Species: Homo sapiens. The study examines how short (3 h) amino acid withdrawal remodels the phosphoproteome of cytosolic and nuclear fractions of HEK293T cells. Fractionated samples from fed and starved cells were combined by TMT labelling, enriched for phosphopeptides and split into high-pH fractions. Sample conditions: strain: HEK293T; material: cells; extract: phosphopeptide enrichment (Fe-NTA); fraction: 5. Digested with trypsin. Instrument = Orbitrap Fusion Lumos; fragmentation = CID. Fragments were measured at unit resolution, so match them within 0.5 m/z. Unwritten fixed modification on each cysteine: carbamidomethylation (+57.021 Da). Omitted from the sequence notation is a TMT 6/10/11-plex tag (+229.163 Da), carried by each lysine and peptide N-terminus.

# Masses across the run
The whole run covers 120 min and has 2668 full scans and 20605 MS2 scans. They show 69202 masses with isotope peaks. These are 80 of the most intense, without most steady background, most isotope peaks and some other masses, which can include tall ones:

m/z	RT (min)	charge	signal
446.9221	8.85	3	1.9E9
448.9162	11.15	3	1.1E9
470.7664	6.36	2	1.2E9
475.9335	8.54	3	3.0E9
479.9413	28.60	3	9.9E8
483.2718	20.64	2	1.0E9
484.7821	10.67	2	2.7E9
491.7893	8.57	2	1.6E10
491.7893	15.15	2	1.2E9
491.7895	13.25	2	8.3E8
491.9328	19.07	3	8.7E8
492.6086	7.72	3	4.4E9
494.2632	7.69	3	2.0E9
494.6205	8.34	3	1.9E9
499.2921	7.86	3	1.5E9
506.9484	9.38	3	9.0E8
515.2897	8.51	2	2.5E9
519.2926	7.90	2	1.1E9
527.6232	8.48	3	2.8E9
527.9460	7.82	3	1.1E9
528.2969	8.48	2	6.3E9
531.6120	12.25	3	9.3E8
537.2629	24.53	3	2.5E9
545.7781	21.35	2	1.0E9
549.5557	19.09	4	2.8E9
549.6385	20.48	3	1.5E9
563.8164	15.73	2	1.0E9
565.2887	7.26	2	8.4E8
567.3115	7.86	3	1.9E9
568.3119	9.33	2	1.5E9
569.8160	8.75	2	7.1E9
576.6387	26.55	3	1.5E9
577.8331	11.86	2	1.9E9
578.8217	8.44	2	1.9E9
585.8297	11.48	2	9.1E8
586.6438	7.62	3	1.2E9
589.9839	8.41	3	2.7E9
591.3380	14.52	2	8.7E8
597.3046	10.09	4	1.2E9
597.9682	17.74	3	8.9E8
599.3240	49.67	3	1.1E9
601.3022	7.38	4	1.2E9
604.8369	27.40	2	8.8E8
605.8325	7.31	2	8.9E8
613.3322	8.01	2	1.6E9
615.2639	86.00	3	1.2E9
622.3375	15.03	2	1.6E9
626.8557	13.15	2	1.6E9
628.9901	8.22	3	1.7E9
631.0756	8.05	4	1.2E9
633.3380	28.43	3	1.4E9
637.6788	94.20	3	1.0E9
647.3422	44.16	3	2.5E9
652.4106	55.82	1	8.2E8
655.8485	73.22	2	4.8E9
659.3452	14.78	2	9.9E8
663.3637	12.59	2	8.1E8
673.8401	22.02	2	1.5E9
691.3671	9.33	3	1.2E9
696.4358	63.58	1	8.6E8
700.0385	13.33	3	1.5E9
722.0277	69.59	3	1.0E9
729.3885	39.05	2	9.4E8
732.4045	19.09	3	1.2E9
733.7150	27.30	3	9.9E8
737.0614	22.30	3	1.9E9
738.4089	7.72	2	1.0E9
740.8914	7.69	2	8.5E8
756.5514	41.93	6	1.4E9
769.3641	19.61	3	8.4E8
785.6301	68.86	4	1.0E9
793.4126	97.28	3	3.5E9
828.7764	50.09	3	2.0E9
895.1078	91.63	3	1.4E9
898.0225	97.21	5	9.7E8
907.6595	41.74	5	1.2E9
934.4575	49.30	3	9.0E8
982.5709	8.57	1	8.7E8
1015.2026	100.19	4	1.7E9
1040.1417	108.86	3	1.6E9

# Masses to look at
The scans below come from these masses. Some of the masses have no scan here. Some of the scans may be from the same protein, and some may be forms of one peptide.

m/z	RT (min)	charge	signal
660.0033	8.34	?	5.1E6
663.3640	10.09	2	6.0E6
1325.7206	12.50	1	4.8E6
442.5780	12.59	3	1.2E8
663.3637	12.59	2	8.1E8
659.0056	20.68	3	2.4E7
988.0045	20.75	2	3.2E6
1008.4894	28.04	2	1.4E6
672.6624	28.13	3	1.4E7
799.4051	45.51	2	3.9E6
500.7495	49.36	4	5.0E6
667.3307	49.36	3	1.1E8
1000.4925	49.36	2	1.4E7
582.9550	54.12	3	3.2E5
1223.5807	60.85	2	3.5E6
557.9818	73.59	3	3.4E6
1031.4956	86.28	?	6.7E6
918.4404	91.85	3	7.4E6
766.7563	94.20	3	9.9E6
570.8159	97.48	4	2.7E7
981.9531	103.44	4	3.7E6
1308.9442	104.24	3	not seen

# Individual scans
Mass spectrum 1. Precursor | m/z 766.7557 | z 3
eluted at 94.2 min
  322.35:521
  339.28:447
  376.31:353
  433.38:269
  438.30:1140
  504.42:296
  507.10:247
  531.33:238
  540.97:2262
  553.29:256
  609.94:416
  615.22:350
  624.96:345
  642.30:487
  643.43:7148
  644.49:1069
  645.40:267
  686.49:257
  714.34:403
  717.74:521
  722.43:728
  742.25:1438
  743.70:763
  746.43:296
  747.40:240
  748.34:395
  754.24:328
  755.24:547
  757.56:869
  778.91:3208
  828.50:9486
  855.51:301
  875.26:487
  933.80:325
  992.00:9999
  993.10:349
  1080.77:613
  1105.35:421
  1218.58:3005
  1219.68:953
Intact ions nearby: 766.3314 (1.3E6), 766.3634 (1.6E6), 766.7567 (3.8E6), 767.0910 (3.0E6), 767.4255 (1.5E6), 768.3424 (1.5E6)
Best candidate: ATNESEDEIPQLVPIGK [very strong]
Assignments:
  322.35:521 "y4 2+"
  339.28:447 "unassigned"
  376.31:353 "y1"
  433.38:269 "y2"
  438.30:1140 "unassigned"
  504.42:296 "unassigned"
  507.10:247 "unassigned"
  531.33:238 "unassigned"
  540.97:2262 "y8 2+"
  553.29:256 "b8 2+"
  609.94:416 "b9 2+"
  615.22:350 "unassigned"
  624.96:345 "unassigned"
  642.30:487 "unassigned"
  643.43:7148 "y4"
  644.49:1069 "y4 iso1"
  645.40:267 "unassigned"
  686.49:257 "unassigned"
  714.34:403 "b5-H2O"
  717.74:521 "unassigned"
  722.43:728 "b11 2+"
  742.25:1438 "unassigned"
  743.70:763 "unassigned"
  746.43:296 "unassigned"
  747.40:240 "unassigned"
  748.34:395 "unassigned"
  754.24:328 "unassigned"
  755.24:547 "unassigned"
  757.56:869 "unassigned"
  778.91:3208 "b12 2+"
  828.50:9486 "b13 2+"
  855.51:301 "y6"
  875.26:487 "unassigned"
  933.80:325 "unassigned"
  992.00:9999 "unassigned"
  993.10:349 "unassigned"
  1080.77:613 "y8"
  1105.35:421 "b8"
  1218.58:3005 "b9"
  1219.68:953 "b9 iso1"

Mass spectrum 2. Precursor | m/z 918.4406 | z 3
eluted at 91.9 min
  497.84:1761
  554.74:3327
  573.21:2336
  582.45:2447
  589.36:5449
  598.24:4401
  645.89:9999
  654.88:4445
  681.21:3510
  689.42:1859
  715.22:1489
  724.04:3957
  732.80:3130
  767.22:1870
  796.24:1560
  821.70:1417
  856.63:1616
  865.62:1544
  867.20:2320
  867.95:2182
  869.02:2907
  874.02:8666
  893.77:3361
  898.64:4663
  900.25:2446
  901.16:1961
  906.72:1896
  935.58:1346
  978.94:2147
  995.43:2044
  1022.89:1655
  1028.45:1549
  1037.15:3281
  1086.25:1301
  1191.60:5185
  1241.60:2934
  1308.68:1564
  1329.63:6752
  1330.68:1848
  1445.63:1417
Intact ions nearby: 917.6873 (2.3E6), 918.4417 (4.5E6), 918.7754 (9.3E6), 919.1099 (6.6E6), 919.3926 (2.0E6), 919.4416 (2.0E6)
Best candidate: LDDGHLNNSLSS(ph)PVQADVYFPR [moderate]; or LDDGHLNNSLS(ph)SPVQADVYFPR [very weak]
The fragments leave the site open.
Assignments for the first candidate:
  497.84:1761 "b7 2+"
  554.74:3327 "b8 2+"
  573.21:2336 "b3"
  582.45:2447 "y4"
  589.36:5449 "unassigned"
  598.24:4401 "b9 2+"
  645.89:9999 "unassigned"
  654.88:4445 "b10 2+"
  681.21:3510 "y5"
  689.42:1859 "b11-H2O 2+"
  715.22:1489 "unassigned"
  724.04:3957 "unassigned"
  732.80:3130 "b12-H3PO4 2+"
  767.22:1870 "b5"
  796.24:1560 "y6"
  821.70:1417 "b13-H2O 2+ or b13-NH3 2+"
  856.63:1616 "unassigned"
  865.62:1544 "unassigned"
  867.20:2320 "y7"
  867.95:2182 "unassigned"
  869.02:2907 "unassigned"
  874.02:8666 "unassigned"
  893.77:3361 "unassigned"
  898.64:4663 "unassigned"
  900.25:2446 "unassigned"
  901.16:1961 "unassigned"
  906.72:1896 "unassigned"
  935.58:1346 "unassigned"
  978.94:2147 "unassigned"
  995.43:2044 "y8"
  1022.89:1655 "unassigned"
  1028.45:1549 "b17-NH3 2+ or b17-H2O 2+"
  1037.15:3281 "b17 2+"
  1086.25:1301 "b18 2+"
  1191.60:5185 "y10"
  1241.60:2934 "b20 2+"
  1308.68:1564 "b10"
  1329.63:6752 "unassigned"
  1330.68:1848 "unassigned"
  1445.63:1417 "y12"

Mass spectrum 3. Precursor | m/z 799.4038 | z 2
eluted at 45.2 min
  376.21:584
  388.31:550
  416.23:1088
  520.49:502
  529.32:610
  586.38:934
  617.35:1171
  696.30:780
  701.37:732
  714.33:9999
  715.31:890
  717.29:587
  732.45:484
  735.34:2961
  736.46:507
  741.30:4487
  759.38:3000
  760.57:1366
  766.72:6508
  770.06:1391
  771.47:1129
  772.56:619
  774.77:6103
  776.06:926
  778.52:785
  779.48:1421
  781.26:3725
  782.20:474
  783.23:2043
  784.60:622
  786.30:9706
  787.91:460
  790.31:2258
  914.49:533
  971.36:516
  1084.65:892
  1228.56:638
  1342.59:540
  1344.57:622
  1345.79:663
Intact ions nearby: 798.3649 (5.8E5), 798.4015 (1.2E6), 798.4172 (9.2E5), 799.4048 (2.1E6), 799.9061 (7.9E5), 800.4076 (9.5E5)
Best candidate: GELGMS(ph)PPGSK [very strong]
Assignments:
  376.21:584 "y1"
  388.31:550 "a2"
  416.23:1088 "b2"
  520.49:502 "y3"
  529.32:610 "b3"
  586.38:934 "b4"
  617.35:1171 "y4"
  696.30:780 "y5-H2O"
  701.37:732 "unassigned"
  714.33:9999 "y5"
  715.31:890 "y5 iso1"
  717.29:587 "b5"
  732.45:484 "unassigned"
  735.34:2961 "unassigned"
  736.46:507 "unassigned"
  741.30:4487 "unassigned"
  759.38:3000 "unassigned"
  760.57:1366 "unassigned"
  766.72:6508 "unassigned"
  770.06:1391 "unassigned"
  771.47:1129 "unassigned"
  772.56:619 "unassigned"
  774.77:6103 "unassigned"
  776.06:926 "unassigned"
  778.52:785 "unassigned"
  779.48:1421 "unassigned"
  781.26:3725 "unassigned"
  782.20:474 "unassigned"
  783.23:2043 "y6-H3PO4"
  784.60:622 "unassigned"
  786.30:9706 "b6-H3PO4"
  787.91:460 "unassigned"
  790.31:2258 "p-H2O 2+"
  914.49:533 "y7-H3PO4"
  971.36:516 "y8-H3PO4"
  1084.65:892 "y9-H3PO4"
  1228.56:638 "unassigned"
  1342.59:540 "unassigned"
  1344.57:622 "unassigned"
  1345.79:663 "unassigned"

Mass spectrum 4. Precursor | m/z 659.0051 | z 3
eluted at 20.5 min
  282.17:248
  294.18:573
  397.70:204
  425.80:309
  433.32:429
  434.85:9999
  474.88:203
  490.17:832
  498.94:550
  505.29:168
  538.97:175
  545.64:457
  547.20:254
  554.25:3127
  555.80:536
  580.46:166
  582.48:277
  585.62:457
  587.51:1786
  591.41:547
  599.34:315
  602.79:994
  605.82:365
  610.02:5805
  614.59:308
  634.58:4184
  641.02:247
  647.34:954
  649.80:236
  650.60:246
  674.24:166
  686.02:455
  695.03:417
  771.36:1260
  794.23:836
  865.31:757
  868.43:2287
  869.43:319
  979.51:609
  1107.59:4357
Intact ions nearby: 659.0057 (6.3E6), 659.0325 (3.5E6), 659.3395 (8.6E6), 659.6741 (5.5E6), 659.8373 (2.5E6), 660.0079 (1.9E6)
Best candidate: SS(ph)PNVANQPPSPGGK [strong]; or S(ph)SPNVANQPPSPGGK [very weak]
The fragments leave the site open.
Assignments for the first candidate:
  282.17:248 "unassigned"
  294.18:573 "y4 2+"
  397.70:204 "unassigned"
  425.80:309 "y7-H2O 2+"
  433.32:429 "y2"
  434.85:9999 "y7 2+"
  474.88:203 "unassigned"
  490.17:832 "y3 or b7 2+"
  498.94:550 "y8 2+"
  505.29:168 "unassigned"
  538.97:175 "unassigned"
  545.64:457 "unassigned"
  547.20:254 "unassigned"
  554.25:3127 "b8 2+"
  555.80:536 "y9 2+"
  580.46:166 "unassigned"
  582.48:277 "unassigned"
  585.62:457 "unassigned"
  587.51:1786 "y4"
  591.41:547 "y10 2+"
  599.34:315 "unassigned"
  602.79:994 "b9 2+ or b10-H3PO4 2+"
  605.82:365 "unassigned"
  610.02:5805 "unassigned"
  614.59:308 "unassigned"
  634.58:4184 "unassigned"
  641.02:247 "y11 2+"
  647.34:954 "unassigned"
  649.80:236 "unassigned"
  650.60:246 "unassigned"
  674.24:166 "y5"
  686.02:455 "unassigned"
  695.03:417 "unassigned"
  771.36:1260 "y6"
  794.23:836 "b5"
  865.31:757 "b6"
  868.43:2287 "y7"
  869.43:319 "y7 iso1"
  979.51:609 "unassigned"
  1107.59:4357 "b8"

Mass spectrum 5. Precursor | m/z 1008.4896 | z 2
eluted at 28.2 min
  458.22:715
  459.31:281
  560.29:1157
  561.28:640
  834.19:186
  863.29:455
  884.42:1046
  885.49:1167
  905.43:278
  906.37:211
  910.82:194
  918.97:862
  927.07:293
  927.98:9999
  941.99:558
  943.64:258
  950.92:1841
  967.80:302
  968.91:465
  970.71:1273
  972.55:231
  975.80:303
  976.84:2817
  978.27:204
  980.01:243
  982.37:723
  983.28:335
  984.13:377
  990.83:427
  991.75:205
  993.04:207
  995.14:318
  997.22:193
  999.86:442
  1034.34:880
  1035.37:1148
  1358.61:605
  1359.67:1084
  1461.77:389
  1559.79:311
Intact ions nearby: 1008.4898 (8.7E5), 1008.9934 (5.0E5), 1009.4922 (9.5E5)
Best candidate: IDAGTM(ox)AEPSAS(ph)PSK [moderate]; or IDAGTM(ox)AEPS(ph)ASPSK [very weak]
The fragments leave the site open.
Assignments for the first candidate:
  458.22:715 "b2"
  459.31:281 "b2 iso1"
  560.29:1157 "y3"
  561.28:640 "unassigned"
  834.19:186 "unassigned"
  863.29:455 "unassigned"
  884.42:1046 "y7-H3PO4"
  885.49:1167 "y6"
  905.43:278 "b7"
  906.37:211 "unassigned"
  910.82:194 "unassigned"
  918.97:862 "unassigned"
  927.07:293 "unassigned"
  927.98:9999 "unassigned"
  941.99:558 "unassigned"
  943.64:258 "unassigned"
  950.92:1841 "unassigned"
  967.80:302 "unassigned"
  968.91:465 "unassigned"
  970.71:1273 "unassigned"
  972.55:231 "unassigned"
  975.80:303 "unassigned"
  976.84:2817 "unassigned"
  978.27:204 "unassigned"
  980.01:243 "unassigned"
  982.37:723 "y7"
  983.28:335 "y7 iso1"
  984.13:377 "unassigned"
  990.83:427 "unassigned"
  991.75:205 "unassigned"
  993.04:207 "unassigned"
  995.14:318 "unassigned"
  997.22:193 "unassigned"
  999.86:442 "unassigned"
  1034.34:880 "b8"
  1035.37:1148 "unassigned"
  1358.61:605 "b12-H3PO4"
  1359.67:1084 "unassigned"
  1461.77:389 "unassigned"
  1559.79:311 "unassigned"

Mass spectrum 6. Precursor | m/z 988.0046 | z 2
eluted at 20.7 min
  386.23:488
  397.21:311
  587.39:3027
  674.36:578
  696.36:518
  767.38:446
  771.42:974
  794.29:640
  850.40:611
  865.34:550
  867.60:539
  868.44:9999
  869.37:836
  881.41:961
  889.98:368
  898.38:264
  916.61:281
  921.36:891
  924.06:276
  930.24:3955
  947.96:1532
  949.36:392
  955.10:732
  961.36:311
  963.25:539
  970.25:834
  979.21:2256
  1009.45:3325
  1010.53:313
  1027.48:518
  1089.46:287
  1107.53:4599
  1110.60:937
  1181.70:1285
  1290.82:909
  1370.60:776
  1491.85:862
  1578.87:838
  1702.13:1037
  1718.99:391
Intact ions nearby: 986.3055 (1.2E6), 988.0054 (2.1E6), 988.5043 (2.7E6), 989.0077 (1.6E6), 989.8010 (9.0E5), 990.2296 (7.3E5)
The same neutral mass as scan 4, in a different charge state and at about the same time. A modification may sit on another residue here, which would move the fragments between the two sites. Shared peaks include scan 4's b5, b6, b8, y4, y5, y6 and y7.
Best candidate: S(ph)SPNVANQPPSPGGK [weak]; or SS(ph)PNVANQPPSPGGK [weak]
The fragments leave the site open.
Assignments for the first candidate:
  386.23:488 "b2-H3PO4"
  397.21:311 "b1"
  587.39:3027 "y4"
  674.36:578 "y5"
  696.36:518 "b5-H3PO4"
  767.38:446 "b6-H3PO4"
  771.42:974 "y6"
  794.29:640 "b5"
  850.40:611 "y7-H2O"
  865.34:550 "b6"
  867.60:539 "unassigned"
  868.44:9999 "y7"
  869.37:836 "y7 iso1"
  881.41:961 "b7-H3PO4"
  889.98:368 "unassigned"
  898.38:264 "unassigned"
  916.61:281 "unassigned"
  921.36:891 "unassigned"
  924.06:276 "unassigned"
  930.24:3955 "unassigned"
  947.96:1532 "unassigned"
  949.36:392 "unassigned"
  955.10:732 "unassigned"
  961.36:311 "b7-H2O"
  963.25:539 "unassigned"
  970.25:834 "unassigned"
  979.21:2256 "p-H2O 2+"
  1009.45:3325 "b8-H3PO4"
  1010.53:313 "b8-H3PO4 iso1"
  1027.48:518 "unassigned"
  1089.46:287 "b8-H2O"
  1107.53:4599 "b8"
  1110.60:937 "y9"
  1181.70:1285 "y10"
  1290.82:909 "b11-H3PO4"
  1370.60:776 "b11-H2O"
  1491.85:862 "y13"
  1578.87:838 "y14"
  1702.13:1037 "unassigned"
  1718.99:391 "unassigned"

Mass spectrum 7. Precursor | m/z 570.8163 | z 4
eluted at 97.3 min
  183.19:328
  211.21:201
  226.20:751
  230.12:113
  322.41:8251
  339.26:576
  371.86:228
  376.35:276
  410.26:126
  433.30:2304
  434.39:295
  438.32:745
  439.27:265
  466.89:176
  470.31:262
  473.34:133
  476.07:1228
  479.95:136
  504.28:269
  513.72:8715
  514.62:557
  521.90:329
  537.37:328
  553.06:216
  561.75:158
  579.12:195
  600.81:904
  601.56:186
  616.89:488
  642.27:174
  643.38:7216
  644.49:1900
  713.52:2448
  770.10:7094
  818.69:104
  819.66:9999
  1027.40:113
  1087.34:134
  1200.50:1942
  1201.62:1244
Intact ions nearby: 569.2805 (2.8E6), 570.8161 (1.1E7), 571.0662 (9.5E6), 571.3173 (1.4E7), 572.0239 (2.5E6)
Best candidate: ATNES(-h2o)EDEIPQLVPIGK [very weak]
Assignments:
  183.19:328 "unassigned"
  211.21:201 "unassigned"
  226.20:751 "unassigned"
  230.12:113 "unassigned"
  322.41:8251 "y4 2+"
  339.26:576 "unassigned"
  371.86:228 "y5 2+"
  376.35:276 "y1"
  410.26:126 "unassigned"
  433.30:2304 "y2"
  434.39:295 "y2 iso1"
  438.32:745 "unassigned"
  439.27:265 "unassigned"
  466.89:176 "unassigned"
  470.31:262 "unassigned"
  473.34:133 "unassigned"
  476.07:1228 "unassigned"
  479.95:136 "unassigned"
  504.28:269 "unassigned"
  513.72:8715 "unassigned"
  514.62:557 "unassigned"
  521.90:329 "unassigned"
  537.37:328 "unassigned"
  553.06:216 "unassigned"
  561.75:158 "unassigned"
  579.12:195 "unassigned"
  600.81:904 "b9 2+"
  601.56:186 "unassigned"
  616.89:488 "unassigned"
  642.27:174 "unassigned"
  643.38:7216 "y4"
  644.49:1900 "y4 iso1"
  713.52:2448 "b11 2+"
  770.10:7094 "b12 2+"
  818.69:104 "unassigned"
  819.66:9999 "b13 2+"
  1027.40:113 "unassigned"
  1087.34:134 "unassigned"
  1200.50:1942 "b9"
  1201.62:1244 "b9 iso1"

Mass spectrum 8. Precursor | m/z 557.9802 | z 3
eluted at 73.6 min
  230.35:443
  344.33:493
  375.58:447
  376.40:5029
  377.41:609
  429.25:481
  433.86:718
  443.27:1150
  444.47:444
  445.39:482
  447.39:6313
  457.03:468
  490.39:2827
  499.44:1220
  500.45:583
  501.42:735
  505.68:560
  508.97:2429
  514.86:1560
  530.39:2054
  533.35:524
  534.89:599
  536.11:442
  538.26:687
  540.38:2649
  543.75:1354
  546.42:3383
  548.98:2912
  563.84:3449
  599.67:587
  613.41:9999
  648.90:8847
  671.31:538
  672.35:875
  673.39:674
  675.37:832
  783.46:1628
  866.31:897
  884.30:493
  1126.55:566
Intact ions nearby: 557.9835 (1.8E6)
Best candidate: TSS(ph)VVTLEVAK [weak]; or TS(ph)SVVTLEVAK [very weak]; or T(ph)SSVVTLEVAK [very weak]
The fragments leave the site open.
Assignments for the first candidate:
  230.35:443 "unassigned"
  344.33:493 "unassigned"
  375.58:447 "unassigned"
  376.40:5029 "y1"
  377.41:609 "y1 iso1"
  429.25:481 "unassigned"
  433.86:718 "b6-H2O 2+"
  443.27:1150 "unassigned"
  444.47:444 "unassigned"
  445.39:482 "y6 2+"
  447.39:6313 "y2"
  457.03:468 "unassigned"
  490.39:2827 "b7-H2O 2+"
  499.44:1220 "b7 2+"
  500.45:583 "unassigned"
  501.42:735 "unassigned"
  505.68:560 "unassigned"
  508.97:2429 "unassigned"
  514.86:1560 "b8-H3PO4 2+"
  530.39:2054 "unassigned"
  533.35:524 "unassigned"
  534.89:599 "unassigned"
  536.11:442 "unassigned"
  538.26:687 "unassigned"
  540.38:2649 "unassigned"
  543.75:1354 "unassigned"
  546.42:3383 "y3"
  548.98:2912 "unassigned"
  563.84:3449 "b8 2+"
  599.67:587 "unassigned"
  613.41:9999 "b9 2+"
  648.90:8847 "b10 2+"
  671.31:538 "y10 2+"
  672.35:875 "unassigned"
  673.39:674 "unassigned"
  675.37:832 "y4"
  783.46:1628 "b5"
  866.31:897 "unassigned"
  884.30:493 "unassigned"
  1126.55:566 "b8"

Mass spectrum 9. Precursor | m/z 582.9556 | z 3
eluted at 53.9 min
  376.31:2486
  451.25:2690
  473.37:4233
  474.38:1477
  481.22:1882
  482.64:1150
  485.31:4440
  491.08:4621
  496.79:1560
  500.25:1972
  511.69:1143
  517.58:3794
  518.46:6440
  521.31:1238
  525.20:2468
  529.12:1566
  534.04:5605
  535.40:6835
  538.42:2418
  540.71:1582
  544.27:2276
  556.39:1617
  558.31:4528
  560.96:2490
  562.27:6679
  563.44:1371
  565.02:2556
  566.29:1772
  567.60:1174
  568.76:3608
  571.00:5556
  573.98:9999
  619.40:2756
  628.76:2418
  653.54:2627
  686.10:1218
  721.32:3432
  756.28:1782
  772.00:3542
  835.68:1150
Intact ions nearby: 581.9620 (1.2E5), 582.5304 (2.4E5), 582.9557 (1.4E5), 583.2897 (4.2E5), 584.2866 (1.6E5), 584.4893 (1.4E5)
Best candidate: YGMS(ph)PPGSVADK [strong]
Assignments:
  376.31:2486 "y1"
  451.25:2690 "b7-H3PO4 2+"
  473.37:4233 "unassigned"
  474.38:1477 "unassigned"
  481.22:1882 "unassigned"
  482.64:1150 "unassigned"
  485.31:4440 "unassigned"
  491.08:4621 "y2"
  496.79:1560 "unassigned"
  500.25:1972 "y8 2+ or b7 2+"
  511.69:1143 "unassigned"
  517.58:3794 "unassigned"
  518.46:6440 "unassigned"
  521.31:1238 "unassigned"
  525.20:2468 "unassigned"
  529.12:1566 "unassigned"
  534.04:5605 "unassigned"
  535.40:6835 "unassigned"
  538.42:2418 "unassigned"
  540.71:1582 "unassigned"
  544.27:2276 "unassigned"
  556.39:1617 "unassigned"
  558.31:4528 "unassigned"
  560.96:2490 "unassigned"
  562.27:6679 "y3"
  563.44:1371 "y3 iso1"
  565.02:2556 "unassigned"
  566.29:1772 "unassigned"
  567.60:1174 "unassigned"
  568.76:3608 "unassigned"
  571.00:5556 "unassigned"
  573.98:9999 "unassigned"
  619.40:2756 "unassigned"
  628.76:2418 "b10 2+ or y11-H3PO4 2+"
  653.54:2627 "unassigned"
  686.10:1218 "unassigned"
  721.32:3432 "unassigned"
  756.28:1782 "unassigned"
  772.00:3542 "unassigned"
  835.68:1150 "unassigned"

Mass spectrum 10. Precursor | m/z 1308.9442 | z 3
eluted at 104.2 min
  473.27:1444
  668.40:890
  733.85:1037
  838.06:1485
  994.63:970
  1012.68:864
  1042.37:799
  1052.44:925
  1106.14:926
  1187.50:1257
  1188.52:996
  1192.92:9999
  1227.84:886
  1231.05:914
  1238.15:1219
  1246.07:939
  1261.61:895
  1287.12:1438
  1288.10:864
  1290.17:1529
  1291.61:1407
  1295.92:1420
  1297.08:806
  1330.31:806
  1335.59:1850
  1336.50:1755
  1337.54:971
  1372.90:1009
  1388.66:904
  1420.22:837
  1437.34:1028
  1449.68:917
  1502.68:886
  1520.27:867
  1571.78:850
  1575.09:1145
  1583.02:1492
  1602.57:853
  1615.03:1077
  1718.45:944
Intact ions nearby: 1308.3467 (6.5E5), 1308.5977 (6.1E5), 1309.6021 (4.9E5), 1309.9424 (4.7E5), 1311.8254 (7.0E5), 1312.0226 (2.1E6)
Best candidate: SEGFELYNNSTQNGSPES(ph)PQLPWAEYSEPK isolated at M+1 [very weak]; or SEGFELYNNSTQNGS(ph)PESPQLPWAEYSEPK isolated at M+1 [very weak]
The fragments leave the site open.
Assignments for the first candidate:
  473.27:1444 "y2"
  668.40:890 "y9 2+"
  733.85:1037 "unassigned"
  838.06:1485 "unassigned"
  994.63:970 "unassigned"
  1012.68:864 "unassigned"
  1042.37:799 "b17 2+"
  1052.44:925 "y7"
  1106.14:926 "y17 2+"
  1187.50:1257 "unassigned"
  1188.52:996 "unassigned"
  1192.92:9999 "unassigned"
  1227.84:886 "unassigned"
  1231.05:914 "unassigned"
  1238.15:1219 "unassigned"
  1246.07:939 "b21-H3PO4 2+"
  1261.61:895 "unassigned"
  1287.12:1438 "unassigned"
  1288.10:864 "unassigned"
  1290.17:1529 "unassigned"
  1291.61:1407 "unassigned"
  1295.92:1420 "unassigned"
  1297.08:806 "unassigned"
  1330.31:806 "unassigned"
  1335.59:1850 "y9"
  1336.50:1755 "y9 iso1"
  1337.54:971 "unassigned"
  1372.90:1009 "unassigned"
  1388.66:904 "unassigned"
  1420.22:837 "unassigned"
  1437.34:1028 "unassigned"
  1449.68:917 "unassigned"
  1502.68:886 "unassigned"
  1520.27:867 "unassigned"
  1571.78:850 "unassigned"
  1575.09:1145 "unassigned"
  1583.02:1492 "unassigned"
  1602.57:853 "unassigned"
  1615.03:1077 "unassigned"
  1718.45:944 "unassigned"

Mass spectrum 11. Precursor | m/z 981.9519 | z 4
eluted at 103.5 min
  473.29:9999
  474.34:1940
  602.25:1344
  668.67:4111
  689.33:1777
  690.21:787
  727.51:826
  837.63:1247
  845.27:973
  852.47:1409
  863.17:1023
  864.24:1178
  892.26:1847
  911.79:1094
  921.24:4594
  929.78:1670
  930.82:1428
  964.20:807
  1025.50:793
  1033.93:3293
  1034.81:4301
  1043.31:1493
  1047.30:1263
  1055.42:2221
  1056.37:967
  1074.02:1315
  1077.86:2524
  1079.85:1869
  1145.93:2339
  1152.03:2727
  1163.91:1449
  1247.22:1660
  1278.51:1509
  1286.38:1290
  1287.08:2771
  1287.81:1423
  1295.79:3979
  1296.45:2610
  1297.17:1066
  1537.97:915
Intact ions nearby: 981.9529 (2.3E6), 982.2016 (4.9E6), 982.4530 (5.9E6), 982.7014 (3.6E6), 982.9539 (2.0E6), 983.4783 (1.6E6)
Best candidate: SEGFELYNNSTQN(deam)GSPES(ph)PQLPWAEYSEPK [moderate]; or SEGFELYNN(deam)STQNGSPES(ph)PQLPWAEYSEPK [very weak]; or SEGFELYN(deam)NSTQNGSPES(ph)PQLPWAEYSEPK [very weak]
Assignments for the first candidate:
  473.29:9999 "y2"
  474.34:1940 "y2 iso1"
  602.25:1344 "y3"
  668.67:4111 "y9 2+"
  689.33:1777 "y4"
  690.21:787 "y4 iso1"
  727.51:826 "unassigned"
  837.63:1247 "y12 2+"
  845.27:973 "unassigned"
  852.47:1409 "y5"
  863.17:1023 "unassigned"
  864.24:1178 "unassigned"
  892.26:1847 "b6"
  911.79:1094 "unassigned"
  921.24:4594 "b15-H2O 2+ or y13 2+"
  929.78:1670 "b15 2+"
  930.82:1428 "unassigned"
  964.20:807 "unassigned"
  1025.50:793 "unassigned"
  1033.93:3293 "y15 2+"
  1034.81:4301 "unassigned"
  1043.31:1493 "b17 2+"
  1047.30:1263 "unassigned"
  1055.42:2221 "b7"
  1056.37:967 "b7 iso1"
  1074.02:1315 "unassigned"
  1077.86:2524 "b18-H3PO4 2+ or y16 2+"
  1079.85:1869 "unassigned"
  1145.93:2339 "unassigned"
  1152.03:2727 "unassigned"
  1163.91:1449 "y18 2+"
  1247.22:1660 "unassigned"
  1278.51:1509 "y20 2+"
  1286.38:1290 "unassigned"
  1287.08:2771 "unassigned"
  1287.81:1423 "unassigned"
  1295.79:3979 "b21 2+"
  1296.45:2610 "unassigned"
  1297.17:1066 "unassigned"
  1537.97:915 "unassigned"

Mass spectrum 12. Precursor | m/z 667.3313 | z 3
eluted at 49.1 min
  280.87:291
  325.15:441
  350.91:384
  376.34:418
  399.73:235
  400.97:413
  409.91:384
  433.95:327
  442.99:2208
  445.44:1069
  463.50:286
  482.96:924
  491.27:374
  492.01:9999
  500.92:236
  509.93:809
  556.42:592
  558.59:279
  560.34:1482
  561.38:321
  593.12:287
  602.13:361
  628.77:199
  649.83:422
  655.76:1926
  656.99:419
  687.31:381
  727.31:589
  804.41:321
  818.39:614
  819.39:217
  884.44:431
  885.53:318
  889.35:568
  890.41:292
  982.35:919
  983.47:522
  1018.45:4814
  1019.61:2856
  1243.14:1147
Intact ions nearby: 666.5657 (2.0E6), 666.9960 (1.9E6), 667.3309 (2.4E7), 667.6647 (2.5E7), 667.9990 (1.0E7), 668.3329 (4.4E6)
Best candidate: IDAGTMAEPSAS(ph)PSK [very strong]
Assignments:
  280.87:291 "y3 2+"
  325.15:441 "unassigned"
  350.91:384 "y5-H3PO4 2+"
  376.34:418 "y1"
  399.73:235 "y5 2+"
  400.97:413 "unassigned"
  409.91:384 "unassigned"
  433.95:327 "unassigned"
  442.99:2208 "y7-H3PO4 2+ or y6 2+"
  445.44:1069 "b7 2+"
  463.50:286 "unassigned"
  482.96:924 "y7-H2O 2+"
  491.27:374 "unassigned"
  492.01:9999 "y7 2+"
  500.92:236 "unassigned"
  509.93:809 "b8 2+"
  556.42:592 "y8 2+"
  558.59:279 "unassigned"
  560.34:1482 "y3"
  561.38:321 "y3 iso1"
  593.12:287 "unassigned"
  602.13:361 "unassigned"
  628.77:199 "unassigned"
  649.83:422 "unassigned"
  655.76:1926 "unassigned"
  656.99:419 "unassigned"
  687.31:381 "unassigned"
  727.31:589 "y4"
  804.41:321 "unassigned"
  818.39:614 "b6"
  819.39:217 "b6 iso1"
  884.44:431 "y7-H3PO4"
  885.53:318 "unassigned"
  889.35:568 "b7"
  890.41:292 "b7 iso1"
  982.35:919 "y7"
  983.47:522 "y7 iso1"
  1018.45:4814 "b8"
  1019.61:2856 "b8 iso1"
  1243.14:1147 "unassigned"

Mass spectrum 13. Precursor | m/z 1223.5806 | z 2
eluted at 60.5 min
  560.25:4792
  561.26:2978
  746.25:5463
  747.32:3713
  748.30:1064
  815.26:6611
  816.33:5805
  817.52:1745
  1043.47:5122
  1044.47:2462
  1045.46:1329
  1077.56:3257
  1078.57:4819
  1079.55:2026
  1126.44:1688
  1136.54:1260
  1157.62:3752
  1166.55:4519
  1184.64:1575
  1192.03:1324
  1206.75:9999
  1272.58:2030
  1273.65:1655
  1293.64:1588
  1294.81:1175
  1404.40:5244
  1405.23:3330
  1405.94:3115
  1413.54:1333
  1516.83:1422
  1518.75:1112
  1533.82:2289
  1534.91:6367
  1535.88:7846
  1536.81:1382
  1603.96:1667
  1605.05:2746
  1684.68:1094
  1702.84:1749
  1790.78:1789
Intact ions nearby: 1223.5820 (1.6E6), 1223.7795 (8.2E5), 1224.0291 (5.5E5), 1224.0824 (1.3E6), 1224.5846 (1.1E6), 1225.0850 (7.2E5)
Best candidate: SQDADS(ph)PGSSGAPENLTFK [very weak]; or SQDADSPGSSGAPENLT(ph)FK [very weak]
The fragments leave the site open.
Assignments for the first candidate:
  560.25:4792 "b3"
  561.26:2978 "unassigned"
  746.25:5463 "b5"
  747.32:3713 "unassigned"
  748.30:1064 "unassigned"
  815.26:6611 "b6-H3PO4"
  816.33:5805 "unassigned"
  817.52:1745 "unassigned"
  1043.47:5122 "unassigned"
  1044.47:2462 "unassigned"
  1045.46:1329 "unassigned"
  1077.56:3257 "y7"
  1078.57:4819 "unassigned"
  1079.55:2026 "unassigned"
  1126.44:1688 "a9"
  1136.54:1260 "b9-H2O"
  1157.62:3752 "unassigned"
  1166.55:4519 "unassigned"
  1184.64:1575 "unassigned"
  1192.03:1324 "unassigned"
  1206.75:9999 "unassigned"
  1272.58:2030 "unassigned"
  1273.65:1655 "unassigned"
  1293.64:1588 "unassigned"
  1294.81:1175 "unassigned"
  1404.40:5244 "unassigned"
  1405.23:3330 "unassigned"
  1405.94:3115 "unassigned"
  1413.54:1333 "unassigned"
  1516.83:1422 "y13-NH3"
  1518.75:1112 "unassigned"
  1533.82:2289 "y13"
  1534.91:6367 "unassigned"
  1535.88:7846 "unassigned"
  1536.81:1382 "unassigned"
  1603.96:1667 "unassigned"
  1605.05:2746 "unassigned"
  1684.68:1094 "unassigned"
  1702.84:1749 "unassigned"
  1790.78:1789 "unassigned"

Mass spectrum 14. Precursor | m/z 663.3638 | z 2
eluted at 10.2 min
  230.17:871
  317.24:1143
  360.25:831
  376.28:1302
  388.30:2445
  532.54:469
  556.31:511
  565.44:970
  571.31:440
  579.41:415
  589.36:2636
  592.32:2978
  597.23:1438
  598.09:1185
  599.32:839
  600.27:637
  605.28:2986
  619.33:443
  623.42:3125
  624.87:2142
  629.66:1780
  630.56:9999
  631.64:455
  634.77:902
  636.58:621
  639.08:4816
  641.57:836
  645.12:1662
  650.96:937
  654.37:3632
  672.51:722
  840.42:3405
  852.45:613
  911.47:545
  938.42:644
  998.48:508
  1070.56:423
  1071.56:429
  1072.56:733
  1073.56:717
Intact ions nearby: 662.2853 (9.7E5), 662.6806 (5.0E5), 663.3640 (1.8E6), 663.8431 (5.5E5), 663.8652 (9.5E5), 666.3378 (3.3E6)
Best candidate: SAPAT(ph)GGVK [very strong]
Assignments:
  230.17:871 "unassigned"
  317.24:1143 "b1"
  360.25:831 "a2"
  376.28:1302 "y1"
  388.30:2445 "b2"
  532.54:469 "y3"
  556.31:511 "b4"
  565.44:970 "unassigned"
  571.31:440 "y4-H2O"
  579.41:415 "unassigned"
  589.36:2636 "y4"
  592.32:2978 "unassigned"
  597.23:1438 "unassigned"
  598.09:1185 "unassigned"
  599.32:839 "unassigned"
  600.27:637 "unassigned"
  605.28:2986 "unassigned"
  619.33:443 "unassigned"
  623.42:3125 "unassigned"
  624.87:2142 "unassigned"
  629.66:1780 "unassigned"
  630.56:9999 "unassigned"
  631.64:455 "unassigned"
  634.77:902 "unassigned"
  636.58:621 "unassigned"
  639.08:4816 "unassigned"
  641.57:836 "unassigned"
  645.12:1662 "unassigned"
  650.96:937 "unassigned"
  654.37:3632 "p-H2O 2+"
  672.51:722 "y5-H3PO4"
  840.42:3405 "y7-H3PO4"
  852.45:613 "b8-H3PO4"
  911.47:545 "y8-H3PO4"
  938.42:644 "y7"
  998.48:508 "unassigned"
  1070.56:423 "unassigned"
  1071.56:429 "unassigned"
  1072.56:733 "unassigned"
  1073.56:717 "unassigned"

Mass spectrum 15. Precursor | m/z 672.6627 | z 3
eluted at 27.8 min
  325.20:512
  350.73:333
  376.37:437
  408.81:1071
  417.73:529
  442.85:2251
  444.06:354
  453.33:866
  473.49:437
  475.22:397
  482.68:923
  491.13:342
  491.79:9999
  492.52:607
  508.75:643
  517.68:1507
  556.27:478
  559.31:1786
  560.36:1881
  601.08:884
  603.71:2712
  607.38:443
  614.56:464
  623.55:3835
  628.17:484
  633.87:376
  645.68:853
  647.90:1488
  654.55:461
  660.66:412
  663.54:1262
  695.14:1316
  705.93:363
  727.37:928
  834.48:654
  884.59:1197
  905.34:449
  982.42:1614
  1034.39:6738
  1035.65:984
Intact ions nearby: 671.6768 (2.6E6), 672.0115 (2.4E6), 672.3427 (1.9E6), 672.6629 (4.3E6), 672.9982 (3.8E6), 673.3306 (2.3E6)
Against scan 12, the neutral mass is about 15.99 Da heavier. Recurring here: scan 12's y1, y3, y4, y7, y7 2+ and y8 2+. Moved by the same mass, divided by the ion's charge: that scan's b6 to 834.48, b7 to 905.34, b7 2+ to 453.33, b8 to 1034.39, b8 2+ to 517.68.
Best candidate: IDAGTM(ox)AEPSAS(ph)PSK [very strong]
Assignments:
  325.20:512 "unassigned"
  350.73:333 "y5-H3PO4 2+"
  376.37:437 "y1"
  408.81:1071 "unassigned"
  417.73:529 "unassigned"
  442.85:2251 "y7-H3PO4 2+"
  444.06:354 "unassigned"
  453.33:866 "b7 2+"
  473.49:437 "unassigned"
  475.22:397 "unassigned"
  482.68:923 "unassigned"
  491.13:342 "unassigned"
  491.79:9999 "y7 2+"
  492.52:607 "unassigned"
  508.75:643 "b8-H2O 2+"
  517.68:1507 "b8 2+"
  556.27:478 "y8 2+"
  559.31:1786 "unassigned"
  560.36:1881 "y3"
  601.08:884 "b10-H2O 2+"
  603.71:2712 "unassigned"
  607.38:443 "unassigned"
  614.56:464 "unassigned"
  623.55:3835 "unassigned"
  628.17:484 "unassigned"
  633.87:376 "unassigned"
  645.68:853 "b11 2+"
  647.90:1488 "unassigned"
  654.55:461 "unassigned"
  660.66:412 "unassigned"
  663.54:1262 "unassigned"
  695.14:1316 "unassigned"
  705.93:363 "unassigned"
  727.37:928 "y4"
  834.48:654 "b6"
  884.59:1197 "y7-H3PO4"
  905.34:449 "b7"
  982.42:1614 "y7"
  1034.39:6738 "b8"
  1035.65:984 "unassigned"

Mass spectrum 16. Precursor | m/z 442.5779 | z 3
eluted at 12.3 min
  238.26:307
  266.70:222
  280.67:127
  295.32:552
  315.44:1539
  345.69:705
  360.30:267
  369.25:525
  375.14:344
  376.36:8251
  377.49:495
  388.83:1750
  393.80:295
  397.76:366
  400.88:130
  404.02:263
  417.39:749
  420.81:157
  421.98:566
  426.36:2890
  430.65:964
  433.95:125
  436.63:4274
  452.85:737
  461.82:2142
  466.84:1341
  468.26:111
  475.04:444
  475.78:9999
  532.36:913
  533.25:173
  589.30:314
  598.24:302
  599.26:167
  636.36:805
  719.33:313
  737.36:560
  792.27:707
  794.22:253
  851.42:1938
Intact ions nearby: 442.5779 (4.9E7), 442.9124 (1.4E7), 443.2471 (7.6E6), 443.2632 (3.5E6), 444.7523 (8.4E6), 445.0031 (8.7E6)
Same neutral mass as scan 14, in a different charge state, but 2 min later. A modification may sit on another residue here, which would move the fragments between the two sites. Recurring here: that scan's y1, y3 and y4.
Best candidate: S(ph)APATGGVK [very strong]
Assignments:
  238.26:307 "y2 2+"
  266.70:222 "y3 2+"
  280.67:127 "unassigned"
  295.32:552 "y4 2+"
  315.44:1539 "unassigned"
  345.69:705 "y5 2+"
  360.30:267 "b5-H2O 2+"
  369.25:525 "unassigned"
  375.14:344 "unassigned"
  376.36:8251 "y1"
  377.49:495 "unassigned"
  388.83:1750 "b6-H2O 2+"
  393.80:295 "unassigned"
  397.76:366 "b6 2+"
  400.88:130 "unassigned"
  404.02:263 "unassigned"
  417.39:749 "b7-H2O 2+"
  420.81:157 "unassigned"
  421.98:566 "unassigned"
  426.36:2890 "b7 2+"
  430.65:964 "unassigned"
  433.95:125 "unassigned"
  436.63:4274 "p-H2O 3+"
  452.85:737 "unassigned"
  461.82:2142 "unassigned"
  466.84:1341 "b8-H2O 2+"
  468.26:111 "b2"
  475.04:444 "unassigned"
  475.78:9999 "b8 2+"
  532.36:913 "y3"
  533.25:173 "y3 iso1"
  589.30:314 "y4"
  598.24:302 "unassigned"
  599.26:167 "unassigned"
  636.36:805 "b4"
  719.33:313 "b5-H2O"
  737.36:560 "b5"
  792.27:707 "unassigned"
  794.22:253 "b6"
  851.42:1938 "b7"

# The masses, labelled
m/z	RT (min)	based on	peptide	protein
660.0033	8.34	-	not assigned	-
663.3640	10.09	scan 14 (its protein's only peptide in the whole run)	SAPAT(ph)GGVK	H3C1 (or a close relative) (rests on one peptide)
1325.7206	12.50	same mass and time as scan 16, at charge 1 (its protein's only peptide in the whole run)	S(ph)APATGGVK	H3C1 (or a close relative) (rests on one peptide)
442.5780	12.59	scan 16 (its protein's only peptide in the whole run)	S(ph)APATGGVK	H3C1 (or a close relative) (rests on one peptide)
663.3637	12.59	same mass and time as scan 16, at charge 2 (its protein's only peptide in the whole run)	S(ph)APATGGVK	H3C1 (or a close relative) (rests on one peptide)
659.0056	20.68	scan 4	SS(ph)PNVANQPPSPGGK (site uncertain)	AFDN
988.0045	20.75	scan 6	S(ph)SPNVANQPPSPGGK (site uncertain)	AFDN
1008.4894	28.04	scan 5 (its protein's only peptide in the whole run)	IDAGTM(ox)AEPSAS(ph)PSK (site uncertain)	C9orf40 (rests on one peptide)
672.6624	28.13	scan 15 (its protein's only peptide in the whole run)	IDAGTM(ox)AEPSAS(ph)PSK	C9orf40 (rests on one peptide)
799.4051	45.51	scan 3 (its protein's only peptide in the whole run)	GELGMS(ph)PPGSK	CBX2 (rests on one peptide)
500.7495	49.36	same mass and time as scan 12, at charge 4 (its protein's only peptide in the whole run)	IDAGTMAEPSAS(ph)PSK	C9orf40 (rests on one peptide)
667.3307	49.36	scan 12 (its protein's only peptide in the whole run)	IDAGTMAEPSAS(ph)PSK	C9orf40 (rests on one peptide)
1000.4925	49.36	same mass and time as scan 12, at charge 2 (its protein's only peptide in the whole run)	IDAGTMAEPSAS(ph)PSK	C9orf40 (rests on one peptide)
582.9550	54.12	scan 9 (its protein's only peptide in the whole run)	YGMS(ph)PPGSVADK	MRPL24 (rests on one peptide)
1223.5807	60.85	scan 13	SQDADS(ph)PGSSGAPENLTFK (only a guess)	AFDN, if the peptide is right
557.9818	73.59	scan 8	TSS(ph)VVTLEVAK (site uncertain)	AFDN
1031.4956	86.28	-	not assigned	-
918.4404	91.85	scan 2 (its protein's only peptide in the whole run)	LDDGHLNNSLSS(ph)PVQADVYFPR (site uncertain)	LGALSL (rests on one peptide)
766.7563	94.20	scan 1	ATNESEDEIPQLVPIGK	RSL1D1
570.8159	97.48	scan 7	ATNES(-h2o)EDEIPQLVPIGK (only a guess)	RSL1D1, if the peptide is right
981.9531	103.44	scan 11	SEGFELYNNSTQN(deam)GSPES(ph)PQLPWAEYSEPK (uncertain)	AFDN
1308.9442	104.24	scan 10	SEGFELYNNSTQNGSPES(ph)PQLPWAEYSEPK isolated at M+1 (only a guess)	AFDN, if the peptide is right

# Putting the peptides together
- Scans 4, 6, 8 and 11: 3 peptides of Afadin (AFDN, P55196). These scans cover residues 1081-1091, 1126-1155 and 1172-1186 of its 1824 residues. Scans 10 and 13 may belong here too.